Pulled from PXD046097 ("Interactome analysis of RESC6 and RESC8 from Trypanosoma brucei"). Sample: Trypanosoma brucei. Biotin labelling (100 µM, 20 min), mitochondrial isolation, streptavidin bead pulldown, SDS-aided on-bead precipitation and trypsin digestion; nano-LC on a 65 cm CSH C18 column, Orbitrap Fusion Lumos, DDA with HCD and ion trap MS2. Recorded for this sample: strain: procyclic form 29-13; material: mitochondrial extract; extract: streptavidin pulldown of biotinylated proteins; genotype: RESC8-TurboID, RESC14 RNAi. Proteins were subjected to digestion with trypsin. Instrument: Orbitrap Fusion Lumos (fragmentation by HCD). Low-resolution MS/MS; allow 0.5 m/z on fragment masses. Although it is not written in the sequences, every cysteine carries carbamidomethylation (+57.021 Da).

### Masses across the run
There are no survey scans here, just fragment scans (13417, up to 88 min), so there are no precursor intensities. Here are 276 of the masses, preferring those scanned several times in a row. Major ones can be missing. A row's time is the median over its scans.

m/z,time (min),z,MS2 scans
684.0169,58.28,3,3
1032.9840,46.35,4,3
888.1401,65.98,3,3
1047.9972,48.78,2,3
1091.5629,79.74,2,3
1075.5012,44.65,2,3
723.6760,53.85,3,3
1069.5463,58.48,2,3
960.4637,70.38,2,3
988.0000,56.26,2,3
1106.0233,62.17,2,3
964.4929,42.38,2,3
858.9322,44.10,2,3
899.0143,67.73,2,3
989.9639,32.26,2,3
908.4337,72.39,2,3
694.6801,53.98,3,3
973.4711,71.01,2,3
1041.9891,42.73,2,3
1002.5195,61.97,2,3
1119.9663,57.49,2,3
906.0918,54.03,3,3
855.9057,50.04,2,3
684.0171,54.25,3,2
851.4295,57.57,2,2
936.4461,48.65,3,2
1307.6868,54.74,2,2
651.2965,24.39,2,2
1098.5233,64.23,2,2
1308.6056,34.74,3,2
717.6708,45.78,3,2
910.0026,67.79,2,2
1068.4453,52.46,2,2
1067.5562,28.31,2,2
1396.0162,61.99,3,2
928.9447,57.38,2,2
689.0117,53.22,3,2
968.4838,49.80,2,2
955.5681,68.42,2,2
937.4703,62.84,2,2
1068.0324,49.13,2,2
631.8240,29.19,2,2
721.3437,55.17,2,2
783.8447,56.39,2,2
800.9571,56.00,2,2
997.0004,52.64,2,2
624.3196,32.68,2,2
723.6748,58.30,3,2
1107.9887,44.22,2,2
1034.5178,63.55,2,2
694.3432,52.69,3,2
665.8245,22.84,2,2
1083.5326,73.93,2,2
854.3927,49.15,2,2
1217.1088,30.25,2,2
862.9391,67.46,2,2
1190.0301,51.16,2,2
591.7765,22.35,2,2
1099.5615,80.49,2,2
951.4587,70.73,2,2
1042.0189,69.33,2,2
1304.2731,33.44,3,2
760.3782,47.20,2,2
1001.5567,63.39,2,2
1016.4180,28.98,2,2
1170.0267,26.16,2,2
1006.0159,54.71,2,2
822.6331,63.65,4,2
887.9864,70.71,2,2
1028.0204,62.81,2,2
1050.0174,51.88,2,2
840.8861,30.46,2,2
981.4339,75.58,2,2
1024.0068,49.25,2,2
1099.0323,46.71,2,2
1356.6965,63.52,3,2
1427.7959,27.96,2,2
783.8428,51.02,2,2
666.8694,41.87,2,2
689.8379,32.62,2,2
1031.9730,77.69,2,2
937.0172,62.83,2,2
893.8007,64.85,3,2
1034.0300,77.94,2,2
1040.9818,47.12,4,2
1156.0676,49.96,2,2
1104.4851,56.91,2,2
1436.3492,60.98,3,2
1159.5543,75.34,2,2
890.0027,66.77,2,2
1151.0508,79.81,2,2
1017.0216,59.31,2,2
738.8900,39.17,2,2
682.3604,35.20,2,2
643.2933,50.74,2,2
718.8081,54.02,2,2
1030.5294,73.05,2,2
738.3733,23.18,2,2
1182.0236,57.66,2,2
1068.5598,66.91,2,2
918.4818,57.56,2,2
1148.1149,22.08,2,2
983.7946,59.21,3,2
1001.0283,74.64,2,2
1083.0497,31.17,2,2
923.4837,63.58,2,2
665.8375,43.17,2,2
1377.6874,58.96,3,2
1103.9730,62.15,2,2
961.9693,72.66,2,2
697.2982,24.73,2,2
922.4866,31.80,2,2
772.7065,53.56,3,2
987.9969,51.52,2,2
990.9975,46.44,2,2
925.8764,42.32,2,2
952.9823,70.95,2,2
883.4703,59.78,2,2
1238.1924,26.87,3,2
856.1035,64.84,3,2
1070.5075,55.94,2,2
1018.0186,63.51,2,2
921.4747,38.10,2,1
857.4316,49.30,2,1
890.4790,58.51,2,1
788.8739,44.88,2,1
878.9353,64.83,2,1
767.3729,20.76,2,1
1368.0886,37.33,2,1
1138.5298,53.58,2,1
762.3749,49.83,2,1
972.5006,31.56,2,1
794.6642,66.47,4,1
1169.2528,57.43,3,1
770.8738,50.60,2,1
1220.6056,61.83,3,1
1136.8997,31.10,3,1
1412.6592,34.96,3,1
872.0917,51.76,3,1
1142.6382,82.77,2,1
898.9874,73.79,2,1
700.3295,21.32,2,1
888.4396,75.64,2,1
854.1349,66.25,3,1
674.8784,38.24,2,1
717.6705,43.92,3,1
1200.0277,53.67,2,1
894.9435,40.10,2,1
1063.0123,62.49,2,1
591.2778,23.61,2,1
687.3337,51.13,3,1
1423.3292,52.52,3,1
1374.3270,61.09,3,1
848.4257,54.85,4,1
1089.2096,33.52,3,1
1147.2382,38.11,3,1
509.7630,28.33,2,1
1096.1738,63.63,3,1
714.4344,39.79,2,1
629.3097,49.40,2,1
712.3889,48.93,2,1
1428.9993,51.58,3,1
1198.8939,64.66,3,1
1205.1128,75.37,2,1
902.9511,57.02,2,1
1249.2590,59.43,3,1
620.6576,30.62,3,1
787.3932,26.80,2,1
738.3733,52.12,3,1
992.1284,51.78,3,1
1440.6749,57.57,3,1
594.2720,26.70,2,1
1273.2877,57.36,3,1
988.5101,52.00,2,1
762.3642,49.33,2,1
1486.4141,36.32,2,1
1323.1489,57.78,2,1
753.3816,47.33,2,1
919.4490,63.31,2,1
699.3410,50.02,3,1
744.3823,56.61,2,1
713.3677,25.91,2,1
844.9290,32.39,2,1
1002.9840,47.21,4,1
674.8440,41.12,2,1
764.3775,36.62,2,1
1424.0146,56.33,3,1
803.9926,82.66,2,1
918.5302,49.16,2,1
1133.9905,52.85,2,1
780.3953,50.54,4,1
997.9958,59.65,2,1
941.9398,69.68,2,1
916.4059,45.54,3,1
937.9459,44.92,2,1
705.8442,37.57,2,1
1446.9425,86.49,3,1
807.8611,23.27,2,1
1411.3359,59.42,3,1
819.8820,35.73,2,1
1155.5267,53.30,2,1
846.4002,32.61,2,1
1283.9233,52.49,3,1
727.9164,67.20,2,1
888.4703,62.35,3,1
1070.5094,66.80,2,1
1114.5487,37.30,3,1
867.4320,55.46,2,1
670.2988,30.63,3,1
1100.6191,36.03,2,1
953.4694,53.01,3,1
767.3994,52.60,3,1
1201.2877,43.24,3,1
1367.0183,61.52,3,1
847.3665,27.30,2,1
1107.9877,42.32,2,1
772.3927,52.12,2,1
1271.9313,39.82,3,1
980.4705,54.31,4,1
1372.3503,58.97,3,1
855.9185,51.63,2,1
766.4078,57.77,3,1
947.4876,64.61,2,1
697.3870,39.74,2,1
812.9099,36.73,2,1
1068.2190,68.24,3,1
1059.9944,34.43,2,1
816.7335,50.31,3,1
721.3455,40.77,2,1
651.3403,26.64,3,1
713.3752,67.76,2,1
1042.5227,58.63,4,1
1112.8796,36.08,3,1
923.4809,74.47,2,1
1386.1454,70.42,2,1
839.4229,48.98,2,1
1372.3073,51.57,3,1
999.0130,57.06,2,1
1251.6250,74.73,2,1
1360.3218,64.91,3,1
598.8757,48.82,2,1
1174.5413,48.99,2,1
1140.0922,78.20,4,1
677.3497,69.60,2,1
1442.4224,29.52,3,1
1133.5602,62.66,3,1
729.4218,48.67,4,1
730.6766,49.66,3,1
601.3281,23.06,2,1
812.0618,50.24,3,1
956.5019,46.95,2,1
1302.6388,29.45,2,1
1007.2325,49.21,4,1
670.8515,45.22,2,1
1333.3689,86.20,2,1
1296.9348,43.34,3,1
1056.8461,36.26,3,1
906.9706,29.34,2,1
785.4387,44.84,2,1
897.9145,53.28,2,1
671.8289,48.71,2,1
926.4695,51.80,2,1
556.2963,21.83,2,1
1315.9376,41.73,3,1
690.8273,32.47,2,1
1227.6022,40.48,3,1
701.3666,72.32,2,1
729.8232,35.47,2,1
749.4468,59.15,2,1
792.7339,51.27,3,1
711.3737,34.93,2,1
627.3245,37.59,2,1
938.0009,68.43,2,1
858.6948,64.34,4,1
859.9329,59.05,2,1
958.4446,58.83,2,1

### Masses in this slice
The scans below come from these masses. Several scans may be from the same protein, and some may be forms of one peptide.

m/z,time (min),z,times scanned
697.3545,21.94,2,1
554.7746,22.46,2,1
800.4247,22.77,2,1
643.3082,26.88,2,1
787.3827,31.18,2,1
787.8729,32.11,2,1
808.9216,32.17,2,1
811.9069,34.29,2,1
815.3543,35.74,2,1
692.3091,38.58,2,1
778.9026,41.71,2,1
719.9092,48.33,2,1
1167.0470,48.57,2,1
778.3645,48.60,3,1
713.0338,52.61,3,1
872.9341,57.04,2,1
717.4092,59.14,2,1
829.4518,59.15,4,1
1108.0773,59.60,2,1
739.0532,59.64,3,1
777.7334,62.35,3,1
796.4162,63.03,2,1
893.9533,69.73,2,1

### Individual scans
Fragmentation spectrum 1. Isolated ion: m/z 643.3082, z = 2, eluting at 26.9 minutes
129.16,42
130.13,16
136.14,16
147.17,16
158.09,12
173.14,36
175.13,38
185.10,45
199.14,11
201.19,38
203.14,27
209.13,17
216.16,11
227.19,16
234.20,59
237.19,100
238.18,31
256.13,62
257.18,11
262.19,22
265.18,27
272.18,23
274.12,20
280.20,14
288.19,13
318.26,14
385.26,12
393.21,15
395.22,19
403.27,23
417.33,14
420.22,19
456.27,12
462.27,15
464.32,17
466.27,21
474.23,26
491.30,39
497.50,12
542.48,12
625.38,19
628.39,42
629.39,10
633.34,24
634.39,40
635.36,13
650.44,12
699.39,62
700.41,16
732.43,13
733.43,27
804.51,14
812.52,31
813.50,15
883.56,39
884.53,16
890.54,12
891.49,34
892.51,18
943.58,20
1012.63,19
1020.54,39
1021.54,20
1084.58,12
Putative peptide: DSAEAIAHAADSK (confidence 99%)
Source protein: Small ribosomal subunit protein uS5 C-terminal domain-containing protein (Tb10.70.0530, Q38AX6)
Fragment annotation:
ion	m/z
y1-H2O	129.16
y1	147.17
a2	175.13
b2-H2O	185.10
b2	203.14
y2-H2O	216.16
y2	234.20
b3-H2O	256.13
b3	274.12
b4-H2O	385.26
b4 or y4-NH3	403.27
y4	420.22
b5-H2O	456.27
b5	474.23
y5	491.30
y11^2+	542.48
y6	628.39
y6 M+1	629.39
parent-H2O^2+	634.39
y7	699.39
y7 M+1	700.41
y8	812.52
y8 M+1	813.50
y9	883.56
y9 M+1	884.53
y10	1012.63

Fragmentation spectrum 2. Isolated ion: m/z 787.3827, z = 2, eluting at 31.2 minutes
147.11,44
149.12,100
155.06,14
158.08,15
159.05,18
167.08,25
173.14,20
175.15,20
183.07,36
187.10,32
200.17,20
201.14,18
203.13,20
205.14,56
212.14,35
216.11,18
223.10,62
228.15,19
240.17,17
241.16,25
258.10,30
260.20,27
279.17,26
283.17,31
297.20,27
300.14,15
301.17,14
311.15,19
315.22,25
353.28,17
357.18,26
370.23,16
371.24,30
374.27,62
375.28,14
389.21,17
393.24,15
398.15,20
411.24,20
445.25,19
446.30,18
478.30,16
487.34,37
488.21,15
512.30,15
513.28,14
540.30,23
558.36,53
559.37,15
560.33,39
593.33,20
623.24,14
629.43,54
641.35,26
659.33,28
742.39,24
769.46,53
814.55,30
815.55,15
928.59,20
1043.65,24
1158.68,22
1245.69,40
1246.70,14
Putative peptide: EAGASDDNGQAAINIK (confidence 99%)
Source protein: Electon transport protein SCO1/SCO2, putative (Tb09.160.1140, Q38FS2)
Fragment annotation:
ion	m/z
y1	147.11
a2	173.14
b2-H2O	183.07
b2	201.14
b3-H2O	240.17
b3	258.10
y2	260.20
b4-H2O	311.15
y3-NH3	357.18
y3	374.27
y3 M+1	375.28
b5-H2O	398.15
y4	487.34
y4 M+1	488.21
y5-H2O	540.30
y5	558.36
y5 M+1	559.37
y12^2+	623.24
y6	629.43
y8	814.55
y8 M+1	815.55
y9	928.59
y10	1043.65
y11	1158.68
y12	1245.69
y12 M+1	1246.70

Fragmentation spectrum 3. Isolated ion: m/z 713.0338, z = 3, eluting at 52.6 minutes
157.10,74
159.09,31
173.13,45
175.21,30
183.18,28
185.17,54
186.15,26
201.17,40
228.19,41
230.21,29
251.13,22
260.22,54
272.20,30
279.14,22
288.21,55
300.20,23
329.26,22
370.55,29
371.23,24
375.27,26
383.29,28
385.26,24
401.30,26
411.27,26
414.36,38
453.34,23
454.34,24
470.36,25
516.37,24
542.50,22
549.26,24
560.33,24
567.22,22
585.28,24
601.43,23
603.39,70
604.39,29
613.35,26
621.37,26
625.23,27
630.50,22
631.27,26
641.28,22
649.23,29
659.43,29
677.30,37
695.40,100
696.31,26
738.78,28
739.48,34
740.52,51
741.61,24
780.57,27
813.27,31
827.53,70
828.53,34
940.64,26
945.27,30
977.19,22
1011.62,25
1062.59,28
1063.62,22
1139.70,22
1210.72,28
Putative peptide: ALSEIM[Oxidation]HEAQALSHSVELR (confidence 99%)
Source protein: Aldehyde dehydrogenase domain-containing protein (Tb08.6H23.40, Q57U66)
Fragment annotation:
ion	m/z
y1-H2O or a2	157.10
y1	175.21
b2	185.17
b4^2+	201.17
b3	272.20
y2	288.21
b4-H2O	383.29
b4	401.30
y7^2+	414.36
y4	516.37
y5	603.39
y5 M+1	604.39
y13^2+	738.78
y6	740.52
y6 M+1	741.61
y7	827.53
y7 M+1	828.53
y8	940.64
y17^2+	977.19
y9	1011.62
y10	1139.70
y11	1210.72

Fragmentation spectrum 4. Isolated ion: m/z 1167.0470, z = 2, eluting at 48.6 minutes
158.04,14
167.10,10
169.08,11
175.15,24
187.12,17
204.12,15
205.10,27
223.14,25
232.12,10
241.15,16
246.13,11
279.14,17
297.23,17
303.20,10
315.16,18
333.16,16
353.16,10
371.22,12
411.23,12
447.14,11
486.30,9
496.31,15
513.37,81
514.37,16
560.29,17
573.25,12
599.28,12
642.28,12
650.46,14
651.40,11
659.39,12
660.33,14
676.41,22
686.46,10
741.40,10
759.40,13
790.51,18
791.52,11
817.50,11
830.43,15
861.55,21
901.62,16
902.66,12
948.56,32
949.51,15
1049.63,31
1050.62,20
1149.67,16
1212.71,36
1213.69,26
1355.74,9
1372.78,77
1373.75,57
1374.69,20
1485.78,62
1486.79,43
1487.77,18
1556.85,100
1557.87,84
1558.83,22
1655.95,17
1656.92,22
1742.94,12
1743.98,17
Putative peptide: CATGGGSSVALCYTSANYPLQR (confidence 99%)
Source protein: Aldehyde dehydrogenase domain-containing protein (Tb08.6H23.40, Q57U66)
Fragment annotation:
ion	m/z
y1	175.15
a2	204.12
b2	232.12
y2	303.20
b3-H2O	315.16
b3	333.16
b5	447.14
b6-H2O	486.30
y4-NH3	496.31
y4	513.37
y4 M+1	514.37
b7-H2O	573.25
y5-NH3	659.39
b8-H2O	660.33
y5	676.41
b9-H2O	759.40
y6	790.51
y6 M+1	791.52
b10-H2O	830.43
y7	861.55
y8	948.56
y8 M+1	949.51
y9	1049.63
y9 M+1	1050.62
y10	1212.71
y10 M+1	1213.69
y11-NH3	1355.74
y11	1372.78
y11 M+1	1373.75
y12	1485.78
y12 M+1	1486.79
y13	1556.85
y13 M+1	1557.87
y14	1655.95
y14 M+1	1656.92
y15	1742.94

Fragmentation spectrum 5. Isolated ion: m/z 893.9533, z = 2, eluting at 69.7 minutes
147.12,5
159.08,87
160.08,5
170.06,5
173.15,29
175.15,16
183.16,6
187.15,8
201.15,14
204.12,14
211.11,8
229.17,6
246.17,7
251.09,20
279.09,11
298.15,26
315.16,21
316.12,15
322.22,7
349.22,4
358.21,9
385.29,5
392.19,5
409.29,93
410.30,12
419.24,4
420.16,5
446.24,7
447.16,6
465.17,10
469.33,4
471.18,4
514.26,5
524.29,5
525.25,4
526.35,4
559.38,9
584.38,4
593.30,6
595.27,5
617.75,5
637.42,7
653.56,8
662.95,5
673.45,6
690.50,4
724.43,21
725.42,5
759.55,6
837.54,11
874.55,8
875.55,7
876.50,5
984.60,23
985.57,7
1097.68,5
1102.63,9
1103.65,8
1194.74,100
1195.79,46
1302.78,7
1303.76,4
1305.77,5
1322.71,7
Putative peptide: DYWQPIFISLDPHR (confidence 99%)
Source protein: Electon transport protein SCO1/SCO2, putative (Tb09.160.1140, Q38FS2)
Fragment annotation:
ion	m/z
immonium W	159.08
y1	175.15
a2	251.09
b2	279.09
y3-NH3	392.19
y3	409.29
y3 M+1	410.30
y7^2+	419.24
b3	465.17
y4	524.29
b4	593.30
y5	637.42
b5-NH3	673.45
y6	724.43
y6 M+1	725.42
y7	837.54
y8	984.60
y8 M+1	985.57
y9	1097.68
y10	1194.74
y10 M+1	1195.79
y11-NH3	1305.77
y11	1322.71

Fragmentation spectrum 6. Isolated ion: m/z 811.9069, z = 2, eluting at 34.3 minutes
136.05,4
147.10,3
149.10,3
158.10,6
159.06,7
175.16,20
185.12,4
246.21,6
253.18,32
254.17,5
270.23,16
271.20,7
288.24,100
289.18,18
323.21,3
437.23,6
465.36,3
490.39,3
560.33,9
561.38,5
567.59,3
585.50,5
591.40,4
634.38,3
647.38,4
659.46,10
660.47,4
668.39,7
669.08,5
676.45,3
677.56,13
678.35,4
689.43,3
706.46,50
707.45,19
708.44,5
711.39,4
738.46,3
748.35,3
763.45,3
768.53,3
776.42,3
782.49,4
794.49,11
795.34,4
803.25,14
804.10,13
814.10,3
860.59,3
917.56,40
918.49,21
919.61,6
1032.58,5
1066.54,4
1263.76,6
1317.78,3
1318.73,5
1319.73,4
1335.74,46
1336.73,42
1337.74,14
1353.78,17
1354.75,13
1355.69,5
Putative peptide: LRPSHDGPSWSDLR (confidence 99%)
Source protein: Uncharacterized protein (Tb09.160.3050, Q38F97)
Fragment annotation:
ion	m/z
y1-NH3	158.10
immonium W	159.06
y1	175.16
b2-NH3	253.18
b2	270.23
y2	288.24
b4-NH3	437.23
y4	490.39
y10^2+	585.50
b5	591.40
y5-NH3 or b12-H2O^2+	659.46
y5	676.45
y12^2+	677.56
b6-NH3	689.43
b6	706.46
b6 M+1	707.45
parent-H2O^2+	803.25
y8	917.56
y8 M+1	918.49
y9	1032.58
b12-H2O	1317.78
b12-NH3	1318.73
b12-NH3 M+1	1319.73
b12	1335.74
b12 M+1	1336.73
y12	1353.78
y12 M+1	1354.75

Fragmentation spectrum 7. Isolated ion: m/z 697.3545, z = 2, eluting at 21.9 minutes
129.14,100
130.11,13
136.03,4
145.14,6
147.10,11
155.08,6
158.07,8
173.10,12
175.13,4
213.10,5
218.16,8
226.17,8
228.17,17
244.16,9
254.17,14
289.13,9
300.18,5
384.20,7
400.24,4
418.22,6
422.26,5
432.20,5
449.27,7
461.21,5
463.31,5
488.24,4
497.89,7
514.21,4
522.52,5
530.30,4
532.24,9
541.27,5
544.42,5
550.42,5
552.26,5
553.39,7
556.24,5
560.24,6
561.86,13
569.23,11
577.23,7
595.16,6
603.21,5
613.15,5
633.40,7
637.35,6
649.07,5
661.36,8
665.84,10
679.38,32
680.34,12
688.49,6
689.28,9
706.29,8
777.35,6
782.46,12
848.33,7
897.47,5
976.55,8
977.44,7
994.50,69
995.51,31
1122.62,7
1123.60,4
Putative peptide: ATVKPDSYNEAAK (confidence 99%)
Source protein: Nitroreductase domain-containing protein (Tb07.13M20.460, Q57YA8)
Fragment annotation:
ion	m/z
y1-H2O	129.14
immonium Y	136.03
a2	145.14
y1	147.10
b2-H2O	155.08
b2	173.10
y2	218.16
a3	244.16
b3-H2O	254.17
y3	289.13
y4	418.22
y8^2+	449.27
y9^2+	497.89
y5-H2O	514.21
y5	532.24
y10^2+	561.86
parent-H2O^2+	688.49
y7	782.46
y8	897.47
b9	976.55
y9	994.50
y9 M+1	995.51
y10	1122.62
y10 M+1	1123.60

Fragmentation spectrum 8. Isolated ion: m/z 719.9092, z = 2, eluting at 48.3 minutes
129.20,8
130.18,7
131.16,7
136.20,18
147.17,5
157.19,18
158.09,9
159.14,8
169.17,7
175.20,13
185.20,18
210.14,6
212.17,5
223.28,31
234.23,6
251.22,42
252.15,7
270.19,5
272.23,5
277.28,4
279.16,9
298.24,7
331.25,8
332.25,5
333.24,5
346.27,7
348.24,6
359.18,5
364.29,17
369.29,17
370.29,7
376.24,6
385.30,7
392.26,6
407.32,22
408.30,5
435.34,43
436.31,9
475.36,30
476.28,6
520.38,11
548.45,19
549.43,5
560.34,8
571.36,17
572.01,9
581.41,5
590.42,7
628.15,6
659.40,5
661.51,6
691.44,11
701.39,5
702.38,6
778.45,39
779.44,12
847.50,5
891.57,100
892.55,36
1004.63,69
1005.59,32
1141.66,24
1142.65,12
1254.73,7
Putative peptide: AILHILSTDVSGGR (confidence 99%)
Source protein: Uncharacterized protein (Tb09.160.3050, Q38F97)
Fragment annotation:
ion	m/z
a2 or y1-H2O	157.19
y1	175.20
b2	185.20
y3-NH3	272.23
b3	298.24
y7^2+	346.27
y4-NH3	359.18
y4	376.24
a4	407.32
b4	435.34
b4 M+1	436.31
y5	475.36
y5 M+1	476.28
a5	520.38
b5	548.45
b5 M+1	549.43
y11^2+	571.36
y6	590.42
y12^2+	628.15
b6	661.51
y7	691.44
y8	778.45
y8 M+1	779.44
y9	891.57
y9 M+1	892.55
y10	1004.63
y10 M+1	1005.59
y11	1141.66
y11 M+1	1142.65
y12	1254.73

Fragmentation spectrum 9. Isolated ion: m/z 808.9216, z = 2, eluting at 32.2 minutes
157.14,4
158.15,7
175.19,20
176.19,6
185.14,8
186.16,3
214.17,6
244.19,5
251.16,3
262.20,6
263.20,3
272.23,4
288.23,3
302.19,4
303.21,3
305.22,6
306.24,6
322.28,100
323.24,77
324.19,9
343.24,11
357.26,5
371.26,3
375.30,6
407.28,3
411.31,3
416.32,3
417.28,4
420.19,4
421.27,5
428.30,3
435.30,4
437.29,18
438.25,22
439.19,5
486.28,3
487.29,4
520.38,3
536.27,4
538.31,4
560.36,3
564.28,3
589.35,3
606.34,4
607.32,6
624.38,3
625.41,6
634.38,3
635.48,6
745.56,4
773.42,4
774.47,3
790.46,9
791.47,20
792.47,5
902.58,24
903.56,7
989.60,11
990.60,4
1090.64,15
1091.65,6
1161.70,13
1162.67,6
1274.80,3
Putative peptide: VNELATSPAVASTNSR (confidence 99%)
Source protein: ATP-dependent RNA helicase (Tb04.1H19.1490, D6XFK8)
Fragment annotation:
ion	m/z
y1-H2O	157.14
y1-NH3	158.15
y1	175.19
b2	214.17
y2-H2O	244.19
y2	262.20
b3	343.24
a4	428.30
b4-H2O	438.25
b4-H2O M+1	439.19
y5	564.28
y6	635.48
y9	902.58
y9 M+1	903.56
y10	989.60
y10 M+1	990.60
y11	1090.64
y11 M+1	1091.65
y12	1161.70
y12 M+1	1162.67
y13	1274.80

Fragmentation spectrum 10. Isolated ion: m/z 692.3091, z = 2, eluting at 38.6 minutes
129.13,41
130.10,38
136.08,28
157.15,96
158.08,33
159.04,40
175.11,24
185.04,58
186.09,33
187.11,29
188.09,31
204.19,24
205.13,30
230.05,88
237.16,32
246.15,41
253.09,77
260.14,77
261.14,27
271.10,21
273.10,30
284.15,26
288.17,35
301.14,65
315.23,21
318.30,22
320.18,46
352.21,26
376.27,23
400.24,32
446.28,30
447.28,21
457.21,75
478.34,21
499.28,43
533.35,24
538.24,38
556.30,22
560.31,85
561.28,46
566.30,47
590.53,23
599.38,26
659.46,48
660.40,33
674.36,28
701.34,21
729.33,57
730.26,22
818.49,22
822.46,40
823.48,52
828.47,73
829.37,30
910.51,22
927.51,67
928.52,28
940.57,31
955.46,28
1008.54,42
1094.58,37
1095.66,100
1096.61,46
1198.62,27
Putative peptide: DNAQHYVVHDW (confidence 99%)
Source protein: Aldehyde dehydrogenase domain-containing protein (Tb08.6H23.40, Q57U66)
Fragment annotation:
ion	m/z
immonium Y	136.08
immonium W	159.04
y1	205.13
b2	230.05
a3	273.10
b3-NH3	284.15
b3	301.14
y2	320.18
y3	457.21
y7^2+	478.34
y4	556.30
b5	566.30
b10^2+	590.53
a6	701.34
b6	729.33
b6 M+1	730.26
y6	818.49
b7	828.47
b7 M+1	829.37
b8-NH3	910.51
b8	927.51
b8 M+1	928.52
y7	955.46

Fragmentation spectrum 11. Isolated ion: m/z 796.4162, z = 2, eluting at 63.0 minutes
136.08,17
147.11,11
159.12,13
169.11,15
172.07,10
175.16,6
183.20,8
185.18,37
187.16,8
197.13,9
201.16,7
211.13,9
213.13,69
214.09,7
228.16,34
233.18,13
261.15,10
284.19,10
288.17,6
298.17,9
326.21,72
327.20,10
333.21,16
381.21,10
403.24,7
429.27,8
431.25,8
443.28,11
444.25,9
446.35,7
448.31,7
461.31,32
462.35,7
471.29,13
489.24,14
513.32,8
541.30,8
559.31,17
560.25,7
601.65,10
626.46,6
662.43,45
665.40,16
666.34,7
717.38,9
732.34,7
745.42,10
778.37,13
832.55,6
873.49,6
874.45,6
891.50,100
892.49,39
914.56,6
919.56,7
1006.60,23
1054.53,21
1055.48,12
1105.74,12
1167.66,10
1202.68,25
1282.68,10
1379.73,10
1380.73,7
Putative peptide: IVPDLYPEGFQWK (confidence 99%)
Source protein: Small ribosomal subunit protein uS5 C-terminal domain-containing protein (Tb10.70.0530, Q38AX6)
Fragment annotation:
ion	m/z
immonium Y	136.08
y1	147.11
immonium W	159.12
a2	185.18
b2	213.13
y2	333.21
y3-H2O	443.28
y7^2+	446.35
y3	461.31
y3 M+1	462.35
y5	665.40
y5 M+1	666.34
y7-H2O	873.49
y7	891.50
y7 M+1	892.49
y8	1054.53
y8 M+1	1055.48
y9	1167.66
y10	1282.68
y11	1379.73
y11 M+1	1380.73

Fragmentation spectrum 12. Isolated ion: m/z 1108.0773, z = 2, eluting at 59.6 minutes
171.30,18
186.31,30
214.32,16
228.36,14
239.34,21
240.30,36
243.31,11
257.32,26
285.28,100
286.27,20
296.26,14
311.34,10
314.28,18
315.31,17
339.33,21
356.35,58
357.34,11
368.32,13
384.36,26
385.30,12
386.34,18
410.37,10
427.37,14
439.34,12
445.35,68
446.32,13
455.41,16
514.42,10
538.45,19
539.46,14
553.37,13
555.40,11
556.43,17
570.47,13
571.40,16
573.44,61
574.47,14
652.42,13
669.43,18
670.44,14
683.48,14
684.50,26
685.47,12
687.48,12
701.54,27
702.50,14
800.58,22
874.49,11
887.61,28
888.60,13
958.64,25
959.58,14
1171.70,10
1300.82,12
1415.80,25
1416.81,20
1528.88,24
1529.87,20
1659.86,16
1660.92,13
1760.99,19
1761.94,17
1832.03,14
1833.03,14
Putative peptide: VANVATMLDENVASVQKPSEI (confidence 99%)
Source protein: Electon transport protein SCO1/SCO2, putative (Tb09.160.1140, Q38FS2)
Fragment annotation:
ion	m/z
b2	171.30
y2-H2O	243.31
a3	257.32
b3	285.28
a4	356.35
b4	384.36
a5 or y4-H2O	427.37
y4	445.35
y4 M+1	446.32
b5	455.41
b6-H2O	538.45
y5-H2O	555.40
b6	556.43
y5	573.44
y5 M+1	574.47
b7-H2O	669.43
y6-H2O	683.48
y6-NH3	684.50
y6-NH3 M+1	685.47
b7	687.48
y6	701.54
y6 M+1	702.50
y7 or b8	800.58
y8	887.61
y8 M+1	888.60
y9	958.64
y9 M+1	959.58
y11	1171.70
y12	1300.82
y13 or b14	1415.80
y14	1528.88
y14 M+1	1529.87
y15	1659.86
y15 M+1	1660.92
y16	1760.99
y16 M+1	1761.94
y17	1832.03
y17 M+1	1833.03

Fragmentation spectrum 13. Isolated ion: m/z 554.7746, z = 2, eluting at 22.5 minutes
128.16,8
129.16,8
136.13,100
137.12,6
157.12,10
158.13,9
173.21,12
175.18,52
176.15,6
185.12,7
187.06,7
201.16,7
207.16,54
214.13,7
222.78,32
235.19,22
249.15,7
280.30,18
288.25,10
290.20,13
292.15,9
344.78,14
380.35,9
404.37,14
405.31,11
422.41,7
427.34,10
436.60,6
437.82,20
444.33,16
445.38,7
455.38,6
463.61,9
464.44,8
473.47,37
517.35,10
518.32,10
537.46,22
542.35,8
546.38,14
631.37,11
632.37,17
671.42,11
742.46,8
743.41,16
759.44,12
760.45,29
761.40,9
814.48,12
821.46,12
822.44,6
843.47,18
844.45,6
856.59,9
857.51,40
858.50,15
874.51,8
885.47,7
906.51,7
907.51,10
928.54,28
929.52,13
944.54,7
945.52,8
Putative peptide: YAGEEDRIR (confidence 99%)
Source protein: Uncharacterized protein (Tb07.5F10.840, Q57UM3)
Fragment annotation:
ion	m/z
y1-H2O	157.12
y1	175.18
a2	207.16
b2	235.19
y4^2+	280.30
y2	288.25
b3	292.15
y5^2+	344.78
y3-NH3	427.34
y7^2+	437.82
y3	444.33
y8^2+	473.47
y4-NH3	542.35
y5-NH3	671.42
b7	821.46
b7 M+1	822.44
y7-NH3	857.51
y7-NH3 M+1	858.50
y7	874.51
a8	906.51
y8-NH3	928.54
y8-NH3 M+1	929.52
y8	945.52

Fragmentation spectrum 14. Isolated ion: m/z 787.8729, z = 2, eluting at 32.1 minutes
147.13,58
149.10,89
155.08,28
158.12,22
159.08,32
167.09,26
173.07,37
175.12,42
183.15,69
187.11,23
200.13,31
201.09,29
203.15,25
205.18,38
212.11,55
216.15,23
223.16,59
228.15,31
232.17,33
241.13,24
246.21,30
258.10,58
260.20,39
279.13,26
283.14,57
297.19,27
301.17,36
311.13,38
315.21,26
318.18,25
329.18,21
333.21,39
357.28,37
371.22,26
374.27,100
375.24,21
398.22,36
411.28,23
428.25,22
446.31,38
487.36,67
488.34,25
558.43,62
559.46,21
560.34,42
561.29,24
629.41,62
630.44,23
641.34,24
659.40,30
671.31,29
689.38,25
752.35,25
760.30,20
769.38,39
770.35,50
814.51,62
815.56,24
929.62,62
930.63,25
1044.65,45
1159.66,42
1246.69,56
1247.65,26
Against scan 2, this peptide measures about 0.98 Da heavier. Recurring here: that scan's b3, y1, y2, y3, y4, y5, y6 and y8.
Putative peptide: EAGASDDN[Deamidated]GQAAINIK (confidence 90%) / EAGASDDNGQ[Deamidated]AAINIK (confidence 5%)
Source protein: Electon transport protein SCO1/SCO2, putative (Tb09.160.1140, Q38FS2)
Fragment annotation for the first candidate:
ion	m/z
y1	147.13
a2	173.07
b2-H2O	183.15
b2	201.09
b3-NH3	241.13
b3	258.10
y2	260.20
a4	301.17
b4-H2O	311.13
b4	329.18
y3	374.27
y3 M+1	375.24
b5-H2O	398.22
y4	487.36
y4 M+1	488.34
y5	558.43
y5 M+1	559.46
y6	629.41
y6 M+1	630.44
y13^2+	659.40
y8	814.51
y8 M+1	815.56
y9	929.62
y9 M+1	930.63
y10	1044.65
y11	1159.66
y12	1246.69
y12 M+1	1247.65

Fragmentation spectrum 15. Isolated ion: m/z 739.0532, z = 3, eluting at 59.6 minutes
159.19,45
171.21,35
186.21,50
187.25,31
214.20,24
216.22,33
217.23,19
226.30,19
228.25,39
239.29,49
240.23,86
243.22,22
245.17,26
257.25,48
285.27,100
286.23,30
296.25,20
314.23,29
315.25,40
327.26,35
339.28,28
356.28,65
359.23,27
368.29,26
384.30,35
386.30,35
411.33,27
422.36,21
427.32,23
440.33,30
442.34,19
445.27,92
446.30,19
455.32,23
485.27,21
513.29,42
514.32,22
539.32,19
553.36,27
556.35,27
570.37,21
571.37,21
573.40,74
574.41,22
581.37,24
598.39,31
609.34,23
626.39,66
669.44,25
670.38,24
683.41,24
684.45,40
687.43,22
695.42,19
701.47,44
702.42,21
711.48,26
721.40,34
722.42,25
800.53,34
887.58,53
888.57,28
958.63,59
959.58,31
Same neutral mass as scan 12, in a different charge state and at about the same time. Recurring here: that scan's b5, b6, b7, y4, y5, y6, y8 and y9.
Putative peptide: VANVATMLDENVASVQKPSEI (confidence 99%)
Source protein: Electon transport protein SCO1/SCO2, putative (Tb09.160.1140, Q38FS2)
Fragment annotation:
ion	m/z
b2	171.21
y2-H2O	243.22
a3	257.25
b3	285.27
b4	384.30
y4-H2O or a5	427.32
y4	445.27
y4 M+1	446.30
b5	455.32
b6-NH3	539.32
b6	556.35
y5	573.40
y5 M+1	574.41
b7-H2O	669.44
y6-H2O	683.41
b7	687.43
y6	701.47
y6 M+1	702.42
y7 or b8	800.53
y8	887.58
y8 M+1	888.57
y9	958.63
y9 M+1	959.58

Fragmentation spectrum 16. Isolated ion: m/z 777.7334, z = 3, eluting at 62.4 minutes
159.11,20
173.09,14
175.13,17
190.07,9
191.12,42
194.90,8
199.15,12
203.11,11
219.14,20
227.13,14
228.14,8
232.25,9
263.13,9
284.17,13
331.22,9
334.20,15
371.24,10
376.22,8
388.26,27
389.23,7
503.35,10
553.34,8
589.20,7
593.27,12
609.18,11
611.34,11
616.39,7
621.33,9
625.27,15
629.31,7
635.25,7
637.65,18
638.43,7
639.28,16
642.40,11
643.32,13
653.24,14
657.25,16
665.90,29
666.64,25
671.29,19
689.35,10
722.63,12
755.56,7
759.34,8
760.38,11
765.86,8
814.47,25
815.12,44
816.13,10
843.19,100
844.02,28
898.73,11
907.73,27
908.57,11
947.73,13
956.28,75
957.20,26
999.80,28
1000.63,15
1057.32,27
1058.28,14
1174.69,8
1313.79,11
Putative peptide: AFDSPEGPSIGGPFSLIGVDGRR (confidence 99%)
Source protein: Electon transport protein SCO1/SCO2, putative (Tb09.160.1140, Q38FS2)
Fragment annotation:
ion	m/z
y1	175.13
a2	191.12
y3^2+	194.90
b2	219.14
y2	331.22
b3	334.20
y3-NH3	371.24
y3	388.26
y3 M+1	389.23
y4	503.35
y11^2+	609.18
b6-H2O	629.31
y12^2+	637.65
y6-NH3	642.40
y13^2+	665.90
b14-H2O^2+	671.29
y14^2+	722.63
y7-NH3	755.56
y15^2+	765.86
y16^2+	814.47
y17^2+	843.19
y18^2+	907.73
y19^2+	956.28
y20^2+	999.80
y21^2+	1057.32

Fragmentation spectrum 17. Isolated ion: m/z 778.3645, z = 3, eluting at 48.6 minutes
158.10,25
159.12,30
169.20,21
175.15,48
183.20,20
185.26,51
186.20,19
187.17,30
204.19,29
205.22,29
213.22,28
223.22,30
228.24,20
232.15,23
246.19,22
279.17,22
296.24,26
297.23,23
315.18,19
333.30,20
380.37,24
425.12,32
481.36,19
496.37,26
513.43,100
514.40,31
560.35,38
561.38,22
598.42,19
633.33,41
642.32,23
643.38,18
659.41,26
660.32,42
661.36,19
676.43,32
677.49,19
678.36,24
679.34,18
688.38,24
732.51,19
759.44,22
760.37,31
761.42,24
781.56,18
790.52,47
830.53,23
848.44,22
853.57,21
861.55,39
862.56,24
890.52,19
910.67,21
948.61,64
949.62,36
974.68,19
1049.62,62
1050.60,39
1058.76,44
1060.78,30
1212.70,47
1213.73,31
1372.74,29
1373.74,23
The same neutral mass as scan 4, in a different charge state and at about the same time. Shared peaks include scan 4's y4, y5, y6, y7, y8, y9, y10 and y11.
Putative peptide: CATGGGSSVALCYTSANYPLQR (confidence 99%)
Source protein: Aldehyde dehydrogenase domain-containing protein (Tb08.6H23.40, Q57U66)
Fragment annotation:
ion	m/z
y1	175.15
a2	204.19
b2	232.15
b7^2+	296.24
b3-H2O	315.18
b3	333.30
b11^2+	481.36
y4-NH3	496.37
y4	513.43
y4 M+1	514.40
y5-NH3	659.41
b8-H2O	660.32
b8-H2O M+1	661.36
y5	676.43
y5 M+1	677.49
b8	678.36
b9-H2O	759.44
y6	790.52
b10-H2O	830.53
b10	848.44
y7	861.55
y7 M+1	862.56
y8	948.61
y8 M+1	949.62
y9	1049.62
y9 M+1	1050.60
y10	1212.70
y10 M+1	1213.73
y11	1372.74
y11 M+1	1373.74

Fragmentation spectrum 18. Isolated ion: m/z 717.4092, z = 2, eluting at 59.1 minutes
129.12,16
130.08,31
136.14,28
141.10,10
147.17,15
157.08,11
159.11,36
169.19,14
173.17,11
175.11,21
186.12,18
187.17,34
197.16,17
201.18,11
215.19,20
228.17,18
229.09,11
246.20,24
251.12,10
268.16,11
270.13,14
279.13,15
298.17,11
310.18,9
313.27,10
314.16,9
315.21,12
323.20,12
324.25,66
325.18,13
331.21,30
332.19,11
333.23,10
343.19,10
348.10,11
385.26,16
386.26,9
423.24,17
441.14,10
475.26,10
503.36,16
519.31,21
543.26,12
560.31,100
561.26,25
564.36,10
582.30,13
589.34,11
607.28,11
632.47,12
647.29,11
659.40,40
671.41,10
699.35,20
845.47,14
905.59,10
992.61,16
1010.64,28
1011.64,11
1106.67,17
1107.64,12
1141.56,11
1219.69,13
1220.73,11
Putative peptide: ITLNSCLITSLAK (confidence 99%)
Source protein: Probable enoyl-CoA hydratase, mitochondrial (Tb03.48K5.550, Q582Q0)
Fragment annotation:
ion	m/z
y1-H2O	129.12
y1-NH3	130.08
y1	147.17
a2	187.17
b2-H2O	197.16
y2-NH3	201.18
b2	215.19
b3-H2O	310.18
y3-H2O	313.27
y3	331.21
y5	519.31
y6	632.47
b6-H2O	671.41
y8	905.59
y9	992.61
y10	1106.67
y10 M+1	1107.64
y11	1219.69
y11 M+1	1220.73

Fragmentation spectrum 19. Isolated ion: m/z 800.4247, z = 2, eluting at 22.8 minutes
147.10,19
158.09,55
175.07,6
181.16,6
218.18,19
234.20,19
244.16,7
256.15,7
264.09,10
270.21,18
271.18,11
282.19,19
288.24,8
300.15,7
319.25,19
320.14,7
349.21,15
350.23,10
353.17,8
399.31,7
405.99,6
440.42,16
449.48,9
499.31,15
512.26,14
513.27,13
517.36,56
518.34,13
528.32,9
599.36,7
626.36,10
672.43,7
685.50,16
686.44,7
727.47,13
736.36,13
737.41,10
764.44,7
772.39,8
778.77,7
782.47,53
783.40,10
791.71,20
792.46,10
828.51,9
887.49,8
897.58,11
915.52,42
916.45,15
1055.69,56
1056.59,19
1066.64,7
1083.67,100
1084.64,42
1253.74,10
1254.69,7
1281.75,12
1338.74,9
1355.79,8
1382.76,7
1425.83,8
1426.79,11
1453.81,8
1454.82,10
Putative peptide: RLEEAQTSPAPTTAK (confidence 99%)
Source protein: Small ribosomal subunit protein uS5 C-terminal domain-containing protein (Tb10.70.0530, Q38AX6)
Fragment annotation:
ion	m/z
y1	147.10
y2	218.18
b2	270.21
y3	319.25
b3	399.31
y5-H2O	499.31
y5	517.36
y5 M+1	518.34
b4	528.32
b5	599.36
y7	685.50
y7 M+1	686.44
b6	727.47
y8	772.39
parent-H2O^2+	791.71
b7	828.51
a8	887.49
b8-H2O	897.58
b8	915.52
b8 M+1	916.45
y11-NH3 or a10	1055.69
b10-NH3	1066.64
b10	1083.67
b10 M+1	1084.64
a12	1253.74
b12	1281.75
b13	1382.76
y14-H2O or a14	1425.83
y14-NH3	1426.79
b14	1453.81

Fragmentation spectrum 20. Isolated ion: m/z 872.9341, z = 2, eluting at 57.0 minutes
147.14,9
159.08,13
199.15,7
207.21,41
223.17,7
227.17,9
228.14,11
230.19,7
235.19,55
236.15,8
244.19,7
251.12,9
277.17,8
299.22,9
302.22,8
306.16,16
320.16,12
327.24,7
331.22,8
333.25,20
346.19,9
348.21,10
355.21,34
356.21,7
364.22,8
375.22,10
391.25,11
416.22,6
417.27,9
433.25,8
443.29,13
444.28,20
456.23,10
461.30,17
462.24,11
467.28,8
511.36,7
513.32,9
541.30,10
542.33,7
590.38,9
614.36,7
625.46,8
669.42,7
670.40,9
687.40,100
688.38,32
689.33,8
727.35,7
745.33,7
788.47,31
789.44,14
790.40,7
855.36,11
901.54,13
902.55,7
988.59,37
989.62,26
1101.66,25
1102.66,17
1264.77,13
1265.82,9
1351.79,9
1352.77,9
Putative peptide: unassigned

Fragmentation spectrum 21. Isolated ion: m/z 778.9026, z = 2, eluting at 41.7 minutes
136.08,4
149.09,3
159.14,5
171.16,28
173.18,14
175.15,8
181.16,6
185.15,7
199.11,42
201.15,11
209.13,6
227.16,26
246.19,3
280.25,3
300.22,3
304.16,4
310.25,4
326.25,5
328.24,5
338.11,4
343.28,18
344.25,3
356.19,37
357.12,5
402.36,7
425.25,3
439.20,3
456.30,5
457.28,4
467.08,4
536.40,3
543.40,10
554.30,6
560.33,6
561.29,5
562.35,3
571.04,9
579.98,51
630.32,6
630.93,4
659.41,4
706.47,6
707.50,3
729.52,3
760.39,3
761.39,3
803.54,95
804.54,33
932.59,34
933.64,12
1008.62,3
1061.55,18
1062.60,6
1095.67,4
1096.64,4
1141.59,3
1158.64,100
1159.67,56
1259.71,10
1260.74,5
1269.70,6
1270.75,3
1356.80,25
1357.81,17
Putative peptide: VTPTPEEPYSLPAR (confidence 99%)
Source protein: Uncharacterized protein (Tb07.5F10.840, Q57UM3)
Fragment annotation:
ion	m/z
immonium Y	136.08
a2	173.18
y1	175.15
b2	201.15
y2	246.19
b3-H2O	280.25
y3-NH3	326.25
y3	343.28
y7^2+	402.36
y4	456.30
y5	543.40
y10-H2O^2+	571.04
y10^2+	579.98
y11^2+	630.32
y6	706.47
y6 M+1	707.50
y13^2+	729.52
y7	803.54
y7 M+1	804.54
y8	932.59
y8 M+1	933.64
y9	1061.55
y9 M+1	1062.60
y10-NH3	1141.59
y10	1158.64
y10 M+1	1159.67
y11	1259.71
y11 M+1	1260.74
y12	1356.80
y12 M+1	1357.81

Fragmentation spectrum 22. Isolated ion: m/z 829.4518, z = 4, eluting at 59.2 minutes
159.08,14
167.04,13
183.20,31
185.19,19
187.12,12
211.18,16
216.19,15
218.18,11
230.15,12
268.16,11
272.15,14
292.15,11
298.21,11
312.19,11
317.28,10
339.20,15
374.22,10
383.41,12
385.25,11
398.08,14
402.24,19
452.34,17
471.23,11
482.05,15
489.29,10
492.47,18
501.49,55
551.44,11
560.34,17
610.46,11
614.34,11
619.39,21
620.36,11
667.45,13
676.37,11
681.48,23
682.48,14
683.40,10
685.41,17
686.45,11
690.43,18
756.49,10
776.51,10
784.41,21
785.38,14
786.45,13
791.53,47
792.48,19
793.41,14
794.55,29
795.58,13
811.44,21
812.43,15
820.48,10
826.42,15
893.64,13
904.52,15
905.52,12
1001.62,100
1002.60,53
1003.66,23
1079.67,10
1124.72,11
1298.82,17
Putative peptide: LTKPAVAIVSVSQGESQSFSPSIPLTACAAVAK (confidence 99%)
Source protein: Aldehyde dehydrogenase domain-containing protein (Tb08.6H23.40, Q57U66)
Fragment annotation:
ion	m/z
a2	187.12
y2	218.18
y3	317.28
b8^2+	398.08
y10^2+	501.49
b6	610.46
y6	619.39
y6 M+1	620.36
b14^2+	676.37
b7	681.48
y7	690.43
b16^2+	784.41
y8	791.53
y8 M+1	792.48
b8	794.55
b8 M+1	795.58
b9	893.64
y9	904.52
y10	1001.62
y10 M+1	1002.60
b11	1079.67
y13	1298.82

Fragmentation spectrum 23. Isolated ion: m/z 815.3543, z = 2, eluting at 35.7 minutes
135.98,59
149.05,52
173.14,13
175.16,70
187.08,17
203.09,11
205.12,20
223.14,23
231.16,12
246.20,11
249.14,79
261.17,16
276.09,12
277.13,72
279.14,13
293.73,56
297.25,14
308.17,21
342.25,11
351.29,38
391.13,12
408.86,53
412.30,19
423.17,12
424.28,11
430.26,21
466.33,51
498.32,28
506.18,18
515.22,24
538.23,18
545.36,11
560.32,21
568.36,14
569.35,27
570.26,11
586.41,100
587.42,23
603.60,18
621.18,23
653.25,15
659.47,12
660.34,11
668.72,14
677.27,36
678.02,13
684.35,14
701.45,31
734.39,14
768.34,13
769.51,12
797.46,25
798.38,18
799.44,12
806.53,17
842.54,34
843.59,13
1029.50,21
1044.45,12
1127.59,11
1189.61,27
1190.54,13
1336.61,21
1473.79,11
Putative peptide: YLFCDDDDAPSRR (confidence 99%)
Source protein: Uncharacterized protein (Tb07.5F10.840, Q57UM3)
Fragment annotation:
ion	m/z
y1	175.16
a2	249.14
b2	277.13
y6^2+	351.29
y7^2+	408.86
b3	424.28
y8^2+	466.33
y4-NH3	498.32
y5-H2O	568.36
y5-NH3	569.35
y5-NH3 M+1	570.26
y5	586.41
y5 M+1	587.42
y11^2+	677.27
y6-NH3	684.35
y6	701.45
parent-H2O^2+	806.53
y9-NH3	1029.50
b8	1044.45

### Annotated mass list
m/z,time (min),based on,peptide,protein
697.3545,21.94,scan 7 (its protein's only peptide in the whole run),ATVKPDSYNEAAK,Tb07.13M20.460 (rests on one peptide)
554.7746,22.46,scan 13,YAGEEDRIR,Tb07.5F10.840
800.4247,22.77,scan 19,RLEEAQTSPAPTTAK,Small ribosomal subunit protein uS5 C-terminal domain-containing protein (Q38AX6)
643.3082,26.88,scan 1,DSAEAIAHAADSK,Small ribosomal subunit protein uS5 C-terminal domain-containing protein (Q38AX6)
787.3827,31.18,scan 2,EAGASDDNGQAAINIK,"Electon transport protein SCO1/SCO2, putative (Q38FS2)"
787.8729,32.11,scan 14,EAGASDDN[Deamidated]GQAAINIK (site uncertain),"Electon transport protein SCO1/SCO2, putative (Q38FS2)"
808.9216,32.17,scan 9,VNELATSPAVASTNSR,ATP-dependent RNA helicase (D6XFK8)
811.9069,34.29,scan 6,LRPSHDGPSWSDLR,Uncharacterized protein (Q38F97)
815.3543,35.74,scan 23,YLFCDDDDAPSRR,Tb07.5F10.840
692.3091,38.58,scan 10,DNAQHYVVHDW,Tb08.6H23.40
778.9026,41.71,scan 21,VTPTPEEPYSLPAR,Tb07.5F10.840
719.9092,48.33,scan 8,AILHILSTDVSGGR,Uncharacterized protein (Q38F97)
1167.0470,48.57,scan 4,CATGGGSSVALCYTSANYPLQR,Tb08.6H23.40
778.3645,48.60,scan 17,CATGGGSSVALCYTSANYPLQR,Tb08.6H23.40
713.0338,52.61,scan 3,ALSEIM[Oxidation]HEAQALSHSVELR,Tb08.6H23.40
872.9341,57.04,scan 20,unknown,-
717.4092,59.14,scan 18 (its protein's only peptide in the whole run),ITLNSCLITSLAK,Tb03.48K5.550 (rests on one peptide)
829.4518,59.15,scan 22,LTKPAVAIVSVSQGESQSFSPSIPLTACAAVAK,Tb08.6H23.40
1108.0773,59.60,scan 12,VANVATMLDENVASVQKPSEI,"Electon transport protein SCO1/SCO2, putative (Q38FS2)"
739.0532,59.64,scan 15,VANVATMLDENVASVQKPSEI,"Electon transport protein SCO1/SCO2, putative (Q38FS2)"
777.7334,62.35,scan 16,AFDSPEGPSIGGPFSLIGVDGRR,"Electon transport protein SCO1/SCO2, putative (Q38FS2)"
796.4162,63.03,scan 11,IVPDLYPEGFQWK,Small ribosomal subunit protein uS5 C-terminal domain-containing protein (Q38AX6)
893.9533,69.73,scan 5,DYWQPIFISLDPHR,"Electon transport protein SCO1/SCO2, putative (Q38FS2)"

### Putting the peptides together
- Scans 1, 11 and 19: 3 peptides of Small ribosomal subunit protein uS5 C-terminal domain-containing protein (Tb10.70.0530, Q38AX6). These scans cover residues 66-78, 95-107 and 375-389 of its 435 residues.
- Scans 2, 5, 12, 14, 15 and 16: 4 peptides of Electon transport protein SCO1/SCO2, putative (Tb09.160.1140, Q38FS2). These scans cover residues 105-127, 172-185 and 287-323 of its 323 residues.
- Scans 3, 4, 10, 17 and 22: 4 peptides of Aldehyde dehydrogenase domain-containing protein (Tb08.6H23.40, Q57U66). These scans cover residues 83-101, 186-207, 345-377 and 549-559 of its 559 residues.
- Scans 6 and 8: 2 peptides of Uncharacterized protein (Tb09.160.3050, Q38F97). These scans cover residues 206-219 and 237-250 of its 431 residues.
- Scans 13, 21 and 23: 3 peptides of Uncharacterized protein (Tb07.5F10.840, Q57UM3). These scans cover residues 122-135, 400-412 and 665-673 of its 1452 residues.